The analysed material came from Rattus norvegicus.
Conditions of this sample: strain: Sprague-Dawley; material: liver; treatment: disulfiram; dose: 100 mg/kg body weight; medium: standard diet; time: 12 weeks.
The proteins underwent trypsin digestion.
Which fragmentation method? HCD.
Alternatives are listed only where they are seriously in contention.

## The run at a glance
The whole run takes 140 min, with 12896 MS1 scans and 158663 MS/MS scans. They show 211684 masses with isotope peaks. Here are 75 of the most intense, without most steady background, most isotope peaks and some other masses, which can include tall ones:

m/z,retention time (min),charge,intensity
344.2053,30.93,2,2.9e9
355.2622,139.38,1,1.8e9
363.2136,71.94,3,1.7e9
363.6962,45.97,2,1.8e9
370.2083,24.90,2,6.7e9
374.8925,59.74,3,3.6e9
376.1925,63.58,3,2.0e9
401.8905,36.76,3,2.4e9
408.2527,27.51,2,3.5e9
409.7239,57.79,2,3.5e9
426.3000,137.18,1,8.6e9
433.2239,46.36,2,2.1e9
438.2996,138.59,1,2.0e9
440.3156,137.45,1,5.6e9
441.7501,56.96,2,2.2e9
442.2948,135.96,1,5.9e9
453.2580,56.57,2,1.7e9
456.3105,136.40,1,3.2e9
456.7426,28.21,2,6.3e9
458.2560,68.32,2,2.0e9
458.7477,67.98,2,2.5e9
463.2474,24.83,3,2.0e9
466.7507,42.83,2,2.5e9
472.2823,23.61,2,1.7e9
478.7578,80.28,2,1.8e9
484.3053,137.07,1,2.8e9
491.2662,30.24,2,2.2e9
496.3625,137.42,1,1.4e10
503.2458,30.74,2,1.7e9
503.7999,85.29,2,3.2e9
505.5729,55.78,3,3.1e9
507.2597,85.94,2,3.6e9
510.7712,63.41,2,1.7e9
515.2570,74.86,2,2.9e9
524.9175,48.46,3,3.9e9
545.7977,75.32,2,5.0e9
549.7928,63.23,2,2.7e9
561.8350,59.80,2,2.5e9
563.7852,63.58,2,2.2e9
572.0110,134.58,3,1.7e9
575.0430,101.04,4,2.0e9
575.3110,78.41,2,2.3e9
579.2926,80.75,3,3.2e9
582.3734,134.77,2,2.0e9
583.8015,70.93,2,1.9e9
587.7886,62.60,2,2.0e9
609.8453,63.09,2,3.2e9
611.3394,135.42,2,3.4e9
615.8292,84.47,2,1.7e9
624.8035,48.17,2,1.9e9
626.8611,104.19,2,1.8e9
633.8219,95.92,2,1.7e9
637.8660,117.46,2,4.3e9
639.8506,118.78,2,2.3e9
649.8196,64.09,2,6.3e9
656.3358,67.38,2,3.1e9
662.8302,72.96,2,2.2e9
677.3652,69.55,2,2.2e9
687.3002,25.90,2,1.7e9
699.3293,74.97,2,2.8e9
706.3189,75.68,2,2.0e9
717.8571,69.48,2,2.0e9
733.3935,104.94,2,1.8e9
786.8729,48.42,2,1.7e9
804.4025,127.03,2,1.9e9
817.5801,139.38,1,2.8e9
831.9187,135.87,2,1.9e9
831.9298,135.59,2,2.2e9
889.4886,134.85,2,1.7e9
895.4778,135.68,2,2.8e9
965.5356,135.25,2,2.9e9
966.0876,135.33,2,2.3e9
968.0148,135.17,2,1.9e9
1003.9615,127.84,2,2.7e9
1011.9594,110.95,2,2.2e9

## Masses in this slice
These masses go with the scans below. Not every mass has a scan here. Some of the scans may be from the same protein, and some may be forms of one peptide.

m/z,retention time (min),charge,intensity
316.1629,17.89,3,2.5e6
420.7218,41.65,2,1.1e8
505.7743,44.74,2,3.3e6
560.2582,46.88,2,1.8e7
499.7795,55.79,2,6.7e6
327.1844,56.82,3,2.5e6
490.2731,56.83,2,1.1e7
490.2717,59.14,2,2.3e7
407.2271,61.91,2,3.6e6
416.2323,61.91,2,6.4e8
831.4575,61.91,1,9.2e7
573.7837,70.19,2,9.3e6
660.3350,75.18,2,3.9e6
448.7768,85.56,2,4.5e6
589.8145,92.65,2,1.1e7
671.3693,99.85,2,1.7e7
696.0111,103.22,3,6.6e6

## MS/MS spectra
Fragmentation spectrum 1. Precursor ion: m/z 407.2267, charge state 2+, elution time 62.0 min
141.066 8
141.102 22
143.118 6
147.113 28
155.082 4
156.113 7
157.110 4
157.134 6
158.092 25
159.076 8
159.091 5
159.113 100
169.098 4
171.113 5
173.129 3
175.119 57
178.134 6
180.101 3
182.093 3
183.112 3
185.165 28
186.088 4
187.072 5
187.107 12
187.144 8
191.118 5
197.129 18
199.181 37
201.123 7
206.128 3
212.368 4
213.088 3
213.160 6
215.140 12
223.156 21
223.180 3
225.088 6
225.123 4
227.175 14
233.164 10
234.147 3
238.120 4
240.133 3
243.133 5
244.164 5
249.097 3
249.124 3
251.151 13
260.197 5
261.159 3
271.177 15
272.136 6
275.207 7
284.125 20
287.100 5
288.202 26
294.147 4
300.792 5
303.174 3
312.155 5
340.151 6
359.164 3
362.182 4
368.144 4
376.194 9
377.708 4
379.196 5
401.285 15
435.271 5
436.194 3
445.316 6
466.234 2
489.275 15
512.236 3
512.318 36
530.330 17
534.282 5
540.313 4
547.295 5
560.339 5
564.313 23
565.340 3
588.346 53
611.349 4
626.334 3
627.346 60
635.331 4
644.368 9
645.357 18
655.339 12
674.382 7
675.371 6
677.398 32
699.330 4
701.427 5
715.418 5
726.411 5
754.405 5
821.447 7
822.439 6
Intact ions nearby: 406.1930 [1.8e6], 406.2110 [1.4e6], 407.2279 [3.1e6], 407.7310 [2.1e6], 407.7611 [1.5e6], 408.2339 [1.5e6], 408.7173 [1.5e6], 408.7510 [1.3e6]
Possible peptides:
1. SVD[Dehydrated]EILR: fairly confident, 85%
From: Peroxiredoxin-1 (Prdx1, Q63716)
Matched peaks: 157.11 is y_1-H2O; 158.09 is y_1-NH3; 159.11 is a_2; 169.10 is b_2-H2O; 175.12 is y_1; 187.11 is b_2; 271.18 is y_2-NH3; 284.13 is b_3; 288.20 is y_2; 340.15 is internal-D[Dehydrated]EI; 401.29 is y_3; 512.32 is y_4-H2O; 530.33 is y_4; 627.35 is y_5; 726.41 is y_6

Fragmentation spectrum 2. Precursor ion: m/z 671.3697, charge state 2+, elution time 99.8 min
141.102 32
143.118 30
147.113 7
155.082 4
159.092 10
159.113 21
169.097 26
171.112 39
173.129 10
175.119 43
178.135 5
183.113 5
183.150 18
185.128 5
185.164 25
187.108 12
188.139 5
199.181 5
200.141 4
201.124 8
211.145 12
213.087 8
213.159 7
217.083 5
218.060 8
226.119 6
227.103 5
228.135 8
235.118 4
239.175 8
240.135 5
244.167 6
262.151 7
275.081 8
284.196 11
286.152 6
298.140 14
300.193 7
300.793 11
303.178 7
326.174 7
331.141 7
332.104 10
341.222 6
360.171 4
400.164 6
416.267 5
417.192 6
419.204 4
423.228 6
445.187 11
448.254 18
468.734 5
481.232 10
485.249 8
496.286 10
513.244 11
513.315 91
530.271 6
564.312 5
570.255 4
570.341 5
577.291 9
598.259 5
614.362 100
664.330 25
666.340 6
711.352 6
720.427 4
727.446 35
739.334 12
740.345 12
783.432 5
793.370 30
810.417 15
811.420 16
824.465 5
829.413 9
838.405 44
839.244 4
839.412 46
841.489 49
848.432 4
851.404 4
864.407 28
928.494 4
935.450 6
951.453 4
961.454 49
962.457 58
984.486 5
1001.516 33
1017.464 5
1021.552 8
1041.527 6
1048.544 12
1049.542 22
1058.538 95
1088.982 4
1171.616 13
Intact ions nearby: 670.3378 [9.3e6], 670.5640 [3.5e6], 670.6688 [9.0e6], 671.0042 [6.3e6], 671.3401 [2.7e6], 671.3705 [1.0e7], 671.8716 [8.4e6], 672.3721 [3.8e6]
Possible peptides:
1. GLLGC[Carbamidomethyl]NITPLQR: confident, 99%
From: 26S proteasome non-ATPase regulatory subunit 9 (Psmd9, Q9WTV5)
Matched peaks: 143.12 is a_2; 171.11 is b_2; 175.12 is y_1; 183.15 is internal-PL-CO; 200.14 is internal-NI-CO; 211.15 is internal-PL; 218.06 is internal-GC[Carbamidomethyl]; 228.14 is internal-NI; 275.08 is internal-C[Carbamidomethyl]N; 284.20 is b_3; 286.15 is y_2-NH3; 303.18 is y_2; 331.14 is internal-LGC[Carbamidomethyl]; 332.10 is internal-GC[Carbamidomethyl]N; 341.22 is b_4; 416.27 is y_3; 445.19 is internal-LGC[Carbamidomethyl]N; 496.29 is y_4-NH3; 513.32 is y_4; 598.26 is b_6-NH3; 614.36 is y_5; 711.35 is b_7-NH3; 727.45 is y_6; 811.42 is b_8-H2O; 824.47 is y_7-NH3; 829.41 is b_8; 841.49 is y_7; 984.49 is y_8-NH3; 1001.52 is y_8; 1021.55 is b_10-H2O; 1041.53 is y_9-NH3; 1058.54 is y_9; 1171.62 is y_10
Likely also present: LFDHPEVPIPAESESVSR, charge 3, m/z 670.33; its peaks: 262.15 is y_2; 448.25 is y_4; 513.24 is b_4; 577.29 is y_5; 793.37 is y_7; 838.41 is b_7; 864.41 is y_8; 961.45 is y_9; 1048.54 is b_9

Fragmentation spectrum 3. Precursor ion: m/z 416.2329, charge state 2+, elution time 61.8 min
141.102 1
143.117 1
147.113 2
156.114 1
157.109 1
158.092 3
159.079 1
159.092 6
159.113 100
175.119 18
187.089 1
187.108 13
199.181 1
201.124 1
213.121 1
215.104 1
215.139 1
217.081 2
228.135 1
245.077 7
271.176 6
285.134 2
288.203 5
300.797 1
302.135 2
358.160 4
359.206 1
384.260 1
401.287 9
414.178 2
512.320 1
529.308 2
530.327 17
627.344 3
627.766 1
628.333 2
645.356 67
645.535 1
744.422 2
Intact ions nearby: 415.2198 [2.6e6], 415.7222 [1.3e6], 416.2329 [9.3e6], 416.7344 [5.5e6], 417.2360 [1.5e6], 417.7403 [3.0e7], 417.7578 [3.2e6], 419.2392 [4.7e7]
Relative to scan 1, the neutral mass is about 18.01 Da heavier. Shared peaks include scan 1's b_2, y_1, y_2, y_3 and y_4. Shifted by that mass: scan 1's b_3 to 302.14, y_5 to 645.36, y_6 to 744.42.
Possible peptides:
1. SVDEILR: confident, 99%
From: Peroxiredoxin-1 (Prdx1, Q63716)
Matched peaks: 157.11 is y_1-H2O; 158.09 is y_1-NH3; 159.11 is a_2; 175.12 is y_1; 187.11 is b_2; 215.10 is internal-VD; 217.08 is internal-DE-CO; 245.08 is internal-DE; 271.18 is y_2-NH3; 288.20 is y_2; 302.14 is b_3; 358.16 is internal-DEI; 384.26 is y_3-NH3; 401.29 is y_3; 512.32 is y_4-H2O; 530.33 is y_4; 627.34 is y_5-H2O; 628.33 is y_5-NH3; 645.36 is y_5; 744.42 is y_6

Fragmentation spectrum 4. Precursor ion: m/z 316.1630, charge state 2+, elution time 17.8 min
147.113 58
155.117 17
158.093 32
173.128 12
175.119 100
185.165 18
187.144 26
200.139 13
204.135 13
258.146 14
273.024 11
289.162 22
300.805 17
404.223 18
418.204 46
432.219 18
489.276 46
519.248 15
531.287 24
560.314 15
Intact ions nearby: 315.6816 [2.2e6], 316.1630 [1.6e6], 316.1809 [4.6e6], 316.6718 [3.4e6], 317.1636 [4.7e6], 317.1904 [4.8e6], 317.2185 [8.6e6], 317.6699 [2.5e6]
Possible peptides: unidentified

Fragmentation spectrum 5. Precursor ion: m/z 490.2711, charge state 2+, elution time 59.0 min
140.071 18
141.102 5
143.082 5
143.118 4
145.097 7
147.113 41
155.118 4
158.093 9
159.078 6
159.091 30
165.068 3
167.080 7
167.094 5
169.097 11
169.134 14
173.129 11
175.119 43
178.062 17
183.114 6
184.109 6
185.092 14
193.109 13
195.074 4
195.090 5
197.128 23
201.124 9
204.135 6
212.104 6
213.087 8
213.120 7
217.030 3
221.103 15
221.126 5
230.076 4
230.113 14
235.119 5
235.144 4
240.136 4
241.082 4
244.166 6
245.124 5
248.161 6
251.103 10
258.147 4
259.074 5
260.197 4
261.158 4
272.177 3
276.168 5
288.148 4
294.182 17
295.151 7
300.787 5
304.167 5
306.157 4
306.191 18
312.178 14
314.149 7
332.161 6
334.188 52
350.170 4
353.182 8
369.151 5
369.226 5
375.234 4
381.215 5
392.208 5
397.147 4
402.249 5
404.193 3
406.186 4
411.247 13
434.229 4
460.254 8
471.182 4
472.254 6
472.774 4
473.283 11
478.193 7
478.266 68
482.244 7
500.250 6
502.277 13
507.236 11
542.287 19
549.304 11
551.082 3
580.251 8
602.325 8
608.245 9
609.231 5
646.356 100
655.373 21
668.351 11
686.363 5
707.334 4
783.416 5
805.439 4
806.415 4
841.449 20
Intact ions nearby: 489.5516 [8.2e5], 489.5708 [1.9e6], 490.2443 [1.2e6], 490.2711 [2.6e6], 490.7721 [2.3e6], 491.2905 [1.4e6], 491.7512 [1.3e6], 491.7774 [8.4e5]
Possible peptides:
1. [Delta:H(2)C(2)]-IGHPAPSFK: fairly confident, 90%
From: Peroxiredoxin-1 (Prdx1, Q63716)
Matched peaks: 147.11 is y_1; 169.13 is a_2; 197.13 is b_2; 294.18 is y_2; 306.16 is internal-HPA; 306.19 is a_3; 314.15 is internal-PSF-H2O; 332.16 is internal-PSF; 334.19 is b_3; 353.18 is internal-PAPS; 381.22 is y_3; 392.21 is y_7 2+; 460.25 is y_4-H2O; 478.27 is y_4; 500.25 is internal-PAPSF; 502.28 is b_5; 549.30 is y_5; 646.36 is y_6; 668.35 is b_7-H2O; 686.36 is b_7; 783.42 is y_7

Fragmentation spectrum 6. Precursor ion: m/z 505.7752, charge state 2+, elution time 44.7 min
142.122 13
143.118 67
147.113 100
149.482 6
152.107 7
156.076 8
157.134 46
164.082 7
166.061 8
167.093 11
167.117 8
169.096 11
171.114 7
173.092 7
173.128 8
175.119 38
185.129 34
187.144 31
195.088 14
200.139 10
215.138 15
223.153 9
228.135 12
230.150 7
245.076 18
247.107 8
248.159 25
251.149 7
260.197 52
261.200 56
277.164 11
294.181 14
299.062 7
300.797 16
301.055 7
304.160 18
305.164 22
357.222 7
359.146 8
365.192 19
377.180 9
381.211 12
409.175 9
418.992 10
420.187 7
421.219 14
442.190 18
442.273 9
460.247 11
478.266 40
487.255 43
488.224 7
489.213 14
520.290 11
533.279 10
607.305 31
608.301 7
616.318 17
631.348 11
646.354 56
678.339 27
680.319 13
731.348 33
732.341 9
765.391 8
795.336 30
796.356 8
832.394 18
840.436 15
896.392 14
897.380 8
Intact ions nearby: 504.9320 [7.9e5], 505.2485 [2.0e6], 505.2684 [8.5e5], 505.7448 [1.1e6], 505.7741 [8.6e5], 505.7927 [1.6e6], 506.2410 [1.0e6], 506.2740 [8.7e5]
Against scan 5, the neutral mass is about 31.01 Da heavier. Shared peaks include scan 5's y_1, y_2, y_3, y_4 and y_6. Moved by the same mass: scan 5's b_2 to 228.14, b_3 to 365.19, b_5 to 533.28.
Possible peptides:
1. [Carbamidomethyl]-IGHPAPSFK: leaning, 75%
2. IGH[Carbamidomethyl]PAPSFK: doubtful, 10%
From: Peroxiredoxin-1 (Prdx1, Q63716)
Matched peaks for the first candidate: 143.12 is a_1; 147.11 is y_1; 171.11 is b_1; 200.14 is a_2; 228.14 is b_2; 294.18 is y_2; 365.19 is b_3; 381.21 is y_3; 460.25 is y_4-H2O; 478.27 is y_4; 533.28 is b_5; 646.35 is y_6; 765.39 is y_7-H2O; 840.44 is y_8

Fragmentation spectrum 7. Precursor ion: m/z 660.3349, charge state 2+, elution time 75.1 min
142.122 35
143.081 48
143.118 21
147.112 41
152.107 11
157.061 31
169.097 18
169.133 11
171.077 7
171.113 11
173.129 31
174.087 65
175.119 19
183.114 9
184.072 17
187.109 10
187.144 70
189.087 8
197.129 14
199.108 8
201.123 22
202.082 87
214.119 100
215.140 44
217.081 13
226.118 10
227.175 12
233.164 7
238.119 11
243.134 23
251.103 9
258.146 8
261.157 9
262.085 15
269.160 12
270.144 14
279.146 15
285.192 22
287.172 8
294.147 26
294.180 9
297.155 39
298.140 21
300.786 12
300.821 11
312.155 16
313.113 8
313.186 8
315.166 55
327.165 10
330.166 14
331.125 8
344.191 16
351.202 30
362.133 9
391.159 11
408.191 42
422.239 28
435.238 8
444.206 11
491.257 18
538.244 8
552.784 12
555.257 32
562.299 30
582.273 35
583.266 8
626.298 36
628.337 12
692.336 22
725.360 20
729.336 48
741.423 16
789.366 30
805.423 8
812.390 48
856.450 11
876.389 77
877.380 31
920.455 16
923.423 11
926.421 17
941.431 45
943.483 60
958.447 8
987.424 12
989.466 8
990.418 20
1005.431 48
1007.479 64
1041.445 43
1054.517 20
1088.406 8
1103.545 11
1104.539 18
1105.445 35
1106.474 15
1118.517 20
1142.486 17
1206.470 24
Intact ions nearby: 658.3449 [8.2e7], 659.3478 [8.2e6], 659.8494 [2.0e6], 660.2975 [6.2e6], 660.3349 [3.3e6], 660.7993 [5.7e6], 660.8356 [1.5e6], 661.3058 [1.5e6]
Possible peptides:
1. AAAVSDIQELM[Oxidation]R: fairly confident, 90%
From: 26S proteasome non-ATPase regulatory subunit 9 (Psmd9, Q9WTV5)
Matched peaks: 143.08 is b_2; 175.12 is y_1; 214.12 is b_3; 285.19 is a_4; 313.19 is b_4; 435.24 is y_3; 628.34 is b_7; 692.34 is y_5; 741.42 is y_6-CH4SO; 805.42 is y_6; 856.45 is y_7-CH4SO; 920.46 is y_7; 943.48 is y_8-CH4SO; 989.47 is y_8-H2O; 1007.48 is y_8
Likely also present: NSLESYAFNM[Oxidation]K, charge 2, m/z 660.30; its peaks: 147.11 is y_1; 202.08 is b_2; 294.15 is y_2; 315.17 is b_3; 408.19 is y_3; 444.21 is b_4; 555.26 is y_4; 626.30 is y_5; 876.39 is y_7; 1005.43 is y_8; 1118.52 is y_9

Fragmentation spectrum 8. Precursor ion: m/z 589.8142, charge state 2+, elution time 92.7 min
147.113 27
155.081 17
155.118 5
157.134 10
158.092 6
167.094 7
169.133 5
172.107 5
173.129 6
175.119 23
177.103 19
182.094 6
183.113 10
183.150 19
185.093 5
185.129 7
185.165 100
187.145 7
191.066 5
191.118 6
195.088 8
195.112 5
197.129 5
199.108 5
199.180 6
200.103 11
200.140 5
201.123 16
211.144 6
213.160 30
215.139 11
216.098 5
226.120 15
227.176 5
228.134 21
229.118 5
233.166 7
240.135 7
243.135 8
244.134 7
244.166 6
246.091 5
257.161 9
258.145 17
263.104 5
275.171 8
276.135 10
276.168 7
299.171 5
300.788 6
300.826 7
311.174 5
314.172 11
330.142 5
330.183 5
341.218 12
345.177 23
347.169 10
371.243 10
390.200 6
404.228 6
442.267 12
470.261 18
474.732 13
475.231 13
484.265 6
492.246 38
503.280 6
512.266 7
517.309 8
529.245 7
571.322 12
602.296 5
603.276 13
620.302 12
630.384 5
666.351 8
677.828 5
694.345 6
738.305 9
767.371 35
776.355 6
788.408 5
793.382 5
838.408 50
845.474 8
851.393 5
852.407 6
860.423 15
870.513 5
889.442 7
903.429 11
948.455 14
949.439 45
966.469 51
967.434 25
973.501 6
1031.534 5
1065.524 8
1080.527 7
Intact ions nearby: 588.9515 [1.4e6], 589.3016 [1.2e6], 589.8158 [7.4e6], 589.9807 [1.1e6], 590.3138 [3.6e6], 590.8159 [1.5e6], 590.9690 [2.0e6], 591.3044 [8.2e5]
Possible peptides:
1. LVQAFQFTD[Dehydrated]K: fairly confident, 85%
2. LVQAFQFT[Dehydrated]DK: doubtful, 5%
From: Peroxiredoxin-1 (Prdx1, Q63716)
Matched peaks for the first candidate: 147.11 is y_1; 172.11 is internal-QA-CO; 185.17 is a_2; 200.10 is internal-QA; 200.14 is internal-VQ-CO; 213.16 is b_2; 226.12 is y_2-H2O; 228.13 is internal-VQ; 276.14 is internal-FQ; 299.17 is internal-VQA; 341.22 is b_3; 345.18 is y_3; 347.17 is internal-QAF; 474.73 is y_8-H2O 2+; 475.23 is internal-QAFQ; 492.25 is y_4; 602.30 is y_5-H2O; 603.28 is y_5-NH3; 620.30 is y_5; 767.37 is y_6; 838.41 is y_7; 948.46 is y_8-H2O; 949.44 is y_8-NH3; 966.47 is y_8; 1065.52 is y_9

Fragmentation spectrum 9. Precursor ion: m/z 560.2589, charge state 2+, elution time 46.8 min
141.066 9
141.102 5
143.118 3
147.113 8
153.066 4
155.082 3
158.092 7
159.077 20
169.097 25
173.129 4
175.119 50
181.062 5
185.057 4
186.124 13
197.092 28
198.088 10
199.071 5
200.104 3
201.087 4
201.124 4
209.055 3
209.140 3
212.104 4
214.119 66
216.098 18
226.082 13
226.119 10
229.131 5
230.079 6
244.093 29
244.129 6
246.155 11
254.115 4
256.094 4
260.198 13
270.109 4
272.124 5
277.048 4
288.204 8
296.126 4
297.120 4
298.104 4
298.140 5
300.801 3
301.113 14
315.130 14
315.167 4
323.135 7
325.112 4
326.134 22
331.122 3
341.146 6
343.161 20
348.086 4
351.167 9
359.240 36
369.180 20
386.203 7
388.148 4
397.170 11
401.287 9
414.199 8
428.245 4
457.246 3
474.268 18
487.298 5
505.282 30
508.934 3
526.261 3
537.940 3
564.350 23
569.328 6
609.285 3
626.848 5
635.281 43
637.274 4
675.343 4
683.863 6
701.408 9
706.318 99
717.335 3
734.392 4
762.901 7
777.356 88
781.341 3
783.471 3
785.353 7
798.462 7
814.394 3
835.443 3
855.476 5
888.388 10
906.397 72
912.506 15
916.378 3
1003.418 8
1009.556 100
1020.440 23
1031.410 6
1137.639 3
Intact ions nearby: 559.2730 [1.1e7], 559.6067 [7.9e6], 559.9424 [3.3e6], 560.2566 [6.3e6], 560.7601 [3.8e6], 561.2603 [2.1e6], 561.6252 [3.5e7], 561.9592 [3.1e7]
Possible peptides:
1. VNEAC[Carbamidomethyl]EELR: confident, 99%
From: a variant or close relative of ADP-ribosylation factor 1 (Arf1, P84079)
Matched peaks: 158.09 is y_1-NH3; 175.12 is y_1; 186.12 is a_2; 197.09 is b_2-NH3; 201.09 is internal-EA; 214.12 is b_2; 216.10 is internal-NE-CO; 226.08 is internal-NE-H2O; 244.09 is internal-NE; 288.20 is y_2; 297.12 is internal-NEA-H2O; 315.13 is internal-NEA; 315.17 is a_3; 326.13 is b_3-NH3; 343.16 is b_3; 386.20 is a_4; 397.17 is b_4-NH3; 414.20 is b_4; 706.32 is y_5; 777.36 is y_6; 888.39 is y_7-H2O; 906.40 is y_7; 1003.42 is y_8-NH3; 1020.44 is y_8

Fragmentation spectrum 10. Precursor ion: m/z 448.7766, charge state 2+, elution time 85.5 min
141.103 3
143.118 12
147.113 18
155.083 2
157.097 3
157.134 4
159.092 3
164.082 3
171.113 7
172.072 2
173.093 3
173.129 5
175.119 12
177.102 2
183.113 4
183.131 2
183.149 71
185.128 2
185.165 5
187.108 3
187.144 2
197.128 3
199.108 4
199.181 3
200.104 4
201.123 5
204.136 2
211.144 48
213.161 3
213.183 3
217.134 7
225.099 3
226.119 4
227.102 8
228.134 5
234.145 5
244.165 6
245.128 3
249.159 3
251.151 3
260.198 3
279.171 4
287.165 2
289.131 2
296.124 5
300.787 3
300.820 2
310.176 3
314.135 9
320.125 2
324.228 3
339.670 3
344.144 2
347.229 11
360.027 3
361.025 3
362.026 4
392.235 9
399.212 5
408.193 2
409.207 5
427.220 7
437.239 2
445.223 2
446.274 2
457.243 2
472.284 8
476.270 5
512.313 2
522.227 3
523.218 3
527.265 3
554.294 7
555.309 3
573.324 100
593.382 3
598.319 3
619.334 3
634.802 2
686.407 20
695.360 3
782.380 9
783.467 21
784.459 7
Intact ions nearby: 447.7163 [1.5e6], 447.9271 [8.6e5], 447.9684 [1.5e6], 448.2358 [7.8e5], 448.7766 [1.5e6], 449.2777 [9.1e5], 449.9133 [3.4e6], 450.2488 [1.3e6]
Possible peptides:
1. LPLPESLK: confident, 99%
From: Protein-L-isoaspartate O-methyltransferase domain-containing protein 1 (Pcmtd1, A0A8I5YBY9)
Matched peaks: 147.11 is y_1; 173.13 is internal-SL-CO; 183.11 is internal-SL-H2O; 183.15 is a_2; 199.11 is internal-PE-CO; 201.12 is internal-SL; 211.14 is b_2; 227.10 is internal-PE; 260.20 is y_2; 287.17 is y_5 2+; 296.12 is internal-PES-H2O; 314.14 is internal-PES; 324.23 is b_3; 347.23 is y_3; 392.24 is y_7 2+; 427.22 is internal-LPES; 437.24 is internal-PLPE; 476.27 is y_4; 555.31 is y_5-H2O; 573.32 is y_5; 686.41 is y_6; 783.47 is y_7

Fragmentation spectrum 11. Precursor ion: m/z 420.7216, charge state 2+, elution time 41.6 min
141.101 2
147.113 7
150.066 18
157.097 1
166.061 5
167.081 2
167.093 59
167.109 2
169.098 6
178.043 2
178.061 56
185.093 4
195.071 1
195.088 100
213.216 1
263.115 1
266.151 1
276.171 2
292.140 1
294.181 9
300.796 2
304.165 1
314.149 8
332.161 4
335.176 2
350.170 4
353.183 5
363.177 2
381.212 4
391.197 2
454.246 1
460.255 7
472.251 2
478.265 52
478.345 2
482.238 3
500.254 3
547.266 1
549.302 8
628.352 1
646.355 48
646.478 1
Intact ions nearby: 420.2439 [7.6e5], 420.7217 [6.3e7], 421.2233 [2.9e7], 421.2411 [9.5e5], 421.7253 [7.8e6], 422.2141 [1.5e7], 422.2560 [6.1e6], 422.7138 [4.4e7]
Against scan 5, this peptide measures about 139.10 Da lighter. Shared peaks include scan 5's y_1, y_2, y_3, y_4, y_5 and y_6. Shifted by that mass: scan 5's b_3 to 195.09 (b_2 here), b_5 to 363.18 (b_4 here), b_7 to 547.27 (b_6 here).
Possible peptides:
1. GHPAPSFK: confident, 99%
From: Peroxiredoxin-1 (Prdx1, Q63716)
Matched peaks: 141.10 is internal-PA-CO; 147.11 is y_1; 157.10 is internal-PS-CO; 167.08 is internal-PS-H2O; 167.09 is a_2; 169.10 is internal-PA; 185.09 is internal-PS; 195.09 is b_2; 266.15 is y_5-H2O 2+; 276.17 is y_2-H2O; 292.14 is b_3; 294.18 is y_2; 314.15 is internal-PSF-H2O; 332.16 is internal-PSF; 353.18 is internal-PAPS; 363.18 is b_4; 381.21 is y_3; 460.26 is y_4-H2O; 478.27 is y_4; 500.25 is internal-PAPSF; 547.27 is b_6; 549.30 is y_5; 646.36 is y_6

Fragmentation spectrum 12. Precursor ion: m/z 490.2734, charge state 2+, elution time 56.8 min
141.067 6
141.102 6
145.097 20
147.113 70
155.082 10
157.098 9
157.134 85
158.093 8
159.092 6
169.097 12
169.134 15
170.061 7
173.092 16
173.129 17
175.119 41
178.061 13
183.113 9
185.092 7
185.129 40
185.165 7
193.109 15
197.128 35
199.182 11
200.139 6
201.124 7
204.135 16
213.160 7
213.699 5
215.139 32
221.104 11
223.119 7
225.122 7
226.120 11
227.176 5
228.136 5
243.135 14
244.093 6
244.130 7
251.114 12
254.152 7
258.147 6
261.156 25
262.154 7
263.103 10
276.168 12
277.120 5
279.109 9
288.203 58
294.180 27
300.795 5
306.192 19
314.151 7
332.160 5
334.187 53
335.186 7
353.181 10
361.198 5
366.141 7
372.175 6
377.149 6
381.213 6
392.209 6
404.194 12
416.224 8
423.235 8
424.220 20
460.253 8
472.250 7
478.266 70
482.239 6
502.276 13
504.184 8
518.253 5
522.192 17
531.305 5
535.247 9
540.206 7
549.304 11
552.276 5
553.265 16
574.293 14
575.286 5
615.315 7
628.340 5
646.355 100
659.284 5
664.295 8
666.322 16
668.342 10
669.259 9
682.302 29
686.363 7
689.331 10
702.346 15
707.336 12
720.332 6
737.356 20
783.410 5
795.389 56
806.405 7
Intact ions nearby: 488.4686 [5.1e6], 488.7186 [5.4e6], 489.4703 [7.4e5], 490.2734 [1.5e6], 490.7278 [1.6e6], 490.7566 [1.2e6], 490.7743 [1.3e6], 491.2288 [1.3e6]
Same precursor as scan 5, but 2 min earlier. Recurring here: scan 5's y_1, y_2, y_3, y_4, y_5, y_6, y_7 and y_7 2+.
Possible peptides:
1. [Delta:H(2)C(2)]-IGHPAPSFK: fairly confident, 90%
From: Peroxiredoxin-1 (Prdx1, Q63716)
Matched peaks: 147.11 is y_1; 169.13 is a_2; 197.13 is b_2; 294.18 is y_2; 306.19 is a_3; 314.15 is internal-PSF-H2O; 332.16 is internal-PSF; 334.19 is b_3; 353.18 is internal-PAPS; 381.21 is y_3; 392.21 is y_7 2+; 460.25 is y_4-H2O; 478.27 is y_4; 502.28 is b_5; 549.30 is y_5; 628.34 is y_6-H2O; 646.36 is y_6; 686.36 is b_7; 783.41 is y_7

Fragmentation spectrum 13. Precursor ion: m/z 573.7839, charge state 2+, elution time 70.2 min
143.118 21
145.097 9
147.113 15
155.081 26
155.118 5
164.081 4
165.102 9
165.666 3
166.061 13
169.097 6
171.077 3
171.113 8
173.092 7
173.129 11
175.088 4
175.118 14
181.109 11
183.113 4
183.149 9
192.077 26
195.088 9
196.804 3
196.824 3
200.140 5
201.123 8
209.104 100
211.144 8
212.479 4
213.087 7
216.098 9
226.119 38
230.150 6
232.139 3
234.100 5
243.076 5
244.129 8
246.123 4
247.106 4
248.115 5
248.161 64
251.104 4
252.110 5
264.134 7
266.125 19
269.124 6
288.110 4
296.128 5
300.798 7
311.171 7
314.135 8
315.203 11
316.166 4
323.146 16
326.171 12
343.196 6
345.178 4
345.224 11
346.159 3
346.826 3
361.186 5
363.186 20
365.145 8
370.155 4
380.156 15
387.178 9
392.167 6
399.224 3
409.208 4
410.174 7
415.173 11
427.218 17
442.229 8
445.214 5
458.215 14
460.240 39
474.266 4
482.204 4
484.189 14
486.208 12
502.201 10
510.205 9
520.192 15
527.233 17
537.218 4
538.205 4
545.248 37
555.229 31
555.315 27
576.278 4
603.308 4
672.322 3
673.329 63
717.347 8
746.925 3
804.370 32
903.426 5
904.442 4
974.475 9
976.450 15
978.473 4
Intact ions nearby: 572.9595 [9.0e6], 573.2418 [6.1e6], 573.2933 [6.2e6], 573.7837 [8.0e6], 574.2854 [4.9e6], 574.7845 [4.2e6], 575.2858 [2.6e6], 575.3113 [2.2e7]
Possible peptides:
1. ATAVMPD[Dehydrated]GQFK: fairly confident, 85%
From: Peroxiredoxin-1 (Prdx1, Q63716)
Matched peaks: 145.10 is a_2; 147.11 is y_1; 155.08 is b_2-H2O; 173.09 is b_2; 226.12 is b_3-H2O; 244.13 is b_3; 315.20 is a_4; 343.20 is b_4; 576.28 is y_5; 673.33 is y_6; 804.37 is y_7; 974.48 is y_9

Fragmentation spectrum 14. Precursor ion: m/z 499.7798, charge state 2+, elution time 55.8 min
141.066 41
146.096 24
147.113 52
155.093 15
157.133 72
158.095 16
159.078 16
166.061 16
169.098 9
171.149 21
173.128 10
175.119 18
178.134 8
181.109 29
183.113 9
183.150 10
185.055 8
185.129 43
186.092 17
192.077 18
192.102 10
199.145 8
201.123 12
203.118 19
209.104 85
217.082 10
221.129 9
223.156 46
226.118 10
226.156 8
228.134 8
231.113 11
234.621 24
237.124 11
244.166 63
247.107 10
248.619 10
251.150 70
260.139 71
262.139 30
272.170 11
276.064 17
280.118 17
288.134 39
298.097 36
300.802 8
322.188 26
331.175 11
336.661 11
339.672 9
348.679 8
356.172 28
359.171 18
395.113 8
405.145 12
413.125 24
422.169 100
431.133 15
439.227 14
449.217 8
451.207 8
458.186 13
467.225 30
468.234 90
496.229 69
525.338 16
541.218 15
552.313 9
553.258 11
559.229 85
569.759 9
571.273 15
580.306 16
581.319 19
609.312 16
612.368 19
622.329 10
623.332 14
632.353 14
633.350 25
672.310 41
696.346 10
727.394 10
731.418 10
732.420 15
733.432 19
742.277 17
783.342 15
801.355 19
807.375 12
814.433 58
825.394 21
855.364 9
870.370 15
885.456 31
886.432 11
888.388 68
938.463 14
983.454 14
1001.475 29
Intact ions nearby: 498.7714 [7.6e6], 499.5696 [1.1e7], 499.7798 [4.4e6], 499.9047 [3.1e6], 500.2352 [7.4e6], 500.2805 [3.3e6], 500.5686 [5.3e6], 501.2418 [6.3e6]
Possible peptides:
1. LASDSPALPK: confident, 99%
From: 26S proteasome non-ATPase regulatory subunit 9 (Psmd9, Q9WTV5)
Matched peaks: 147.11 is y_1; 157.13 is a_2; 185.13 is b_2; 226.16 is y_2-H2O; 244.17 is y_2; 525.34 is y_5; 553.26 is b_6-H2O; 571.27 is b_6; 612.37 is y_6; 727.39 is y_7; 814.43 is y_8; 885.46 is y_9

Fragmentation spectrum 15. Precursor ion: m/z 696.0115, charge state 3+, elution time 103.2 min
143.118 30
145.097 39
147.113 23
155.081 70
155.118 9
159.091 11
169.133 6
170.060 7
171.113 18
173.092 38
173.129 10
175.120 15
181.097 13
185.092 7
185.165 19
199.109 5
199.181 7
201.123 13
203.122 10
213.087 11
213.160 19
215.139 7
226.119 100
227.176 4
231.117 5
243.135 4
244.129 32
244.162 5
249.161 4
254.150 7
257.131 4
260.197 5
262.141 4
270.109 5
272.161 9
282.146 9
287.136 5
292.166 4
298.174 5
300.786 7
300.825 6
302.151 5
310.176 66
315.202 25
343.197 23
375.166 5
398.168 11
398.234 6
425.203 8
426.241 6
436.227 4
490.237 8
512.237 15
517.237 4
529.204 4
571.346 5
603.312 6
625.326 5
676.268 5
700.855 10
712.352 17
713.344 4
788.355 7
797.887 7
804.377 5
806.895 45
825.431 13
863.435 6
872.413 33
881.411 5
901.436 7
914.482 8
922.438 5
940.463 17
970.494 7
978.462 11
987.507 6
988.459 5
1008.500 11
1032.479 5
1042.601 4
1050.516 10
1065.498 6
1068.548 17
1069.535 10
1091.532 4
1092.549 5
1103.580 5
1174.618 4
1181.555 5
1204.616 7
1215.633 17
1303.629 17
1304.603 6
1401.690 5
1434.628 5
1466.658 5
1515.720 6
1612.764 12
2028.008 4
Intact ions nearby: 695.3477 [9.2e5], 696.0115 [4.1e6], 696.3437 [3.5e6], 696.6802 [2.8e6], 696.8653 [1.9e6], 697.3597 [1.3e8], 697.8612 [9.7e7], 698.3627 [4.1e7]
Relative to scan 13, this peptide measures about 939.46 Da heavier. The peaks in common include that scan's b_2, b_3, b_4 and y_1. Moved by the same mass: scan 13's y_5 to 1515.72 (y_13 here), y_6 to 1612.76 (y_14 here).
Possible peptides:
1. ATAVMPDGQFKDISLSDYK: confident, 99%
From: Peroxiredoxin-1 (Prdx1, Q63716)
Matched peaks: 143.12 is internal-AV-CO; 145.10 is a_2; 147.11 is y_1; 155.08 is b_2-H2O; 171.11 is internal-AV; 173.09 is b_2; 173.13 is internal-IS-CO; 185.09 is internal-PD-CO; 201.12 is internal-IS; 203.12 is internal-VM-CO; 213.09 is internal-PD; 226.12 is b_3-H2O; 231.12 is internal-VM; 244.13 is b_3; 254.15 is internal-TAV-H2O; 270.11 is internal-PDG; 272.16 is internal-TAV; 292.17 is y_2-H2O; 302.15 is internal-AVM; 310.18 is y_2; 315.20 is a_4; 343.20 is b_4; 398.17 is internal-PDGQ; 425.20 is y_3; 512.24 is y_4; 625.33 is y_5; 700.86 is y_12 2+; 712.35 is y_6; 797.89 is y_14-H2O 2+; 806.90 is y_14 2+; 825.43 is y_7; 872.41 is y_15 2+; 922.44 is y_8-H2O; 940.46 is y_8; 1068.55 is y_9; 1215.63 is y_10; 1515.72 is y_13; 1612.76 is y_14

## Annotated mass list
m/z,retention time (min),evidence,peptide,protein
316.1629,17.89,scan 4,unknown,-
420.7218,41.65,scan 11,GHPAPSFK,Prdx1
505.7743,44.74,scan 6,[Carbamidomethyl]-IGHPAPSFK (site uncertain),Prdx1
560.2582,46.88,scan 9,VNEAC[Carbamidomethyl]EELR,a variant or close relative of Arf1
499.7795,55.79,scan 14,LASDSPALPK,Psmd9
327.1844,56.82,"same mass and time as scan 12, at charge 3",[Delta:H(2)C(2)]-IGHPAPSFK,Prdx1
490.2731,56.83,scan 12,[Delta:H(2)C(2)]-IGHPAPSFK,Prdx1
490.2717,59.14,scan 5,[Delta:H(2)C(2)]-IGHPAPSFK,Prdx1
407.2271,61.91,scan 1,SVD[Dehydrated]EILR,Prdx1
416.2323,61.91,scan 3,SVDEILR,Prdx1
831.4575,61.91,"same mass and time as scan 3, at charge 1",SVDEILR,Prdx1
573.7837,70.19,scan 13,ATAVMPD[Dehydrated]GQFK,Prdx1
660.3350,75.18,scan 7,AAAVSDIQELM[Oxidation]R,Psmd9
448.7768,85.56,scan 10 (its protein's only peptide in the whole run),LPLPESLK,Pcmtd1 (rests on one peptide)
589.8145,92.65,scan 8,LVQAFQFTD[Dehydrated]K (site uncertain),Prdx1
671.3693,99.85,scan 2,GLLGC[Carbamidomethyl]NITPLQR,Psmd9
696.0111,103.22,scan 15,ATAVMPDGQFKDISLSDYK,Prdx1

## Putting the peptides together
- Scans 1, 3, 5, 6, 8, 11, 12, 13 and 15: 6 peptides of Peroxiredoxin-1 (Prdx1, Q63716). These scans cover residues 8-35 and 152-168 of its 199 residues.
- Scans 2, 7 and 14: 3 peptides of 26S proteasome non-ATPase regulatory subunit 9 (Psmd9, Q9WTV5). These scans cover residues 17-28, 124-133 and 211-222 of its 222 residues.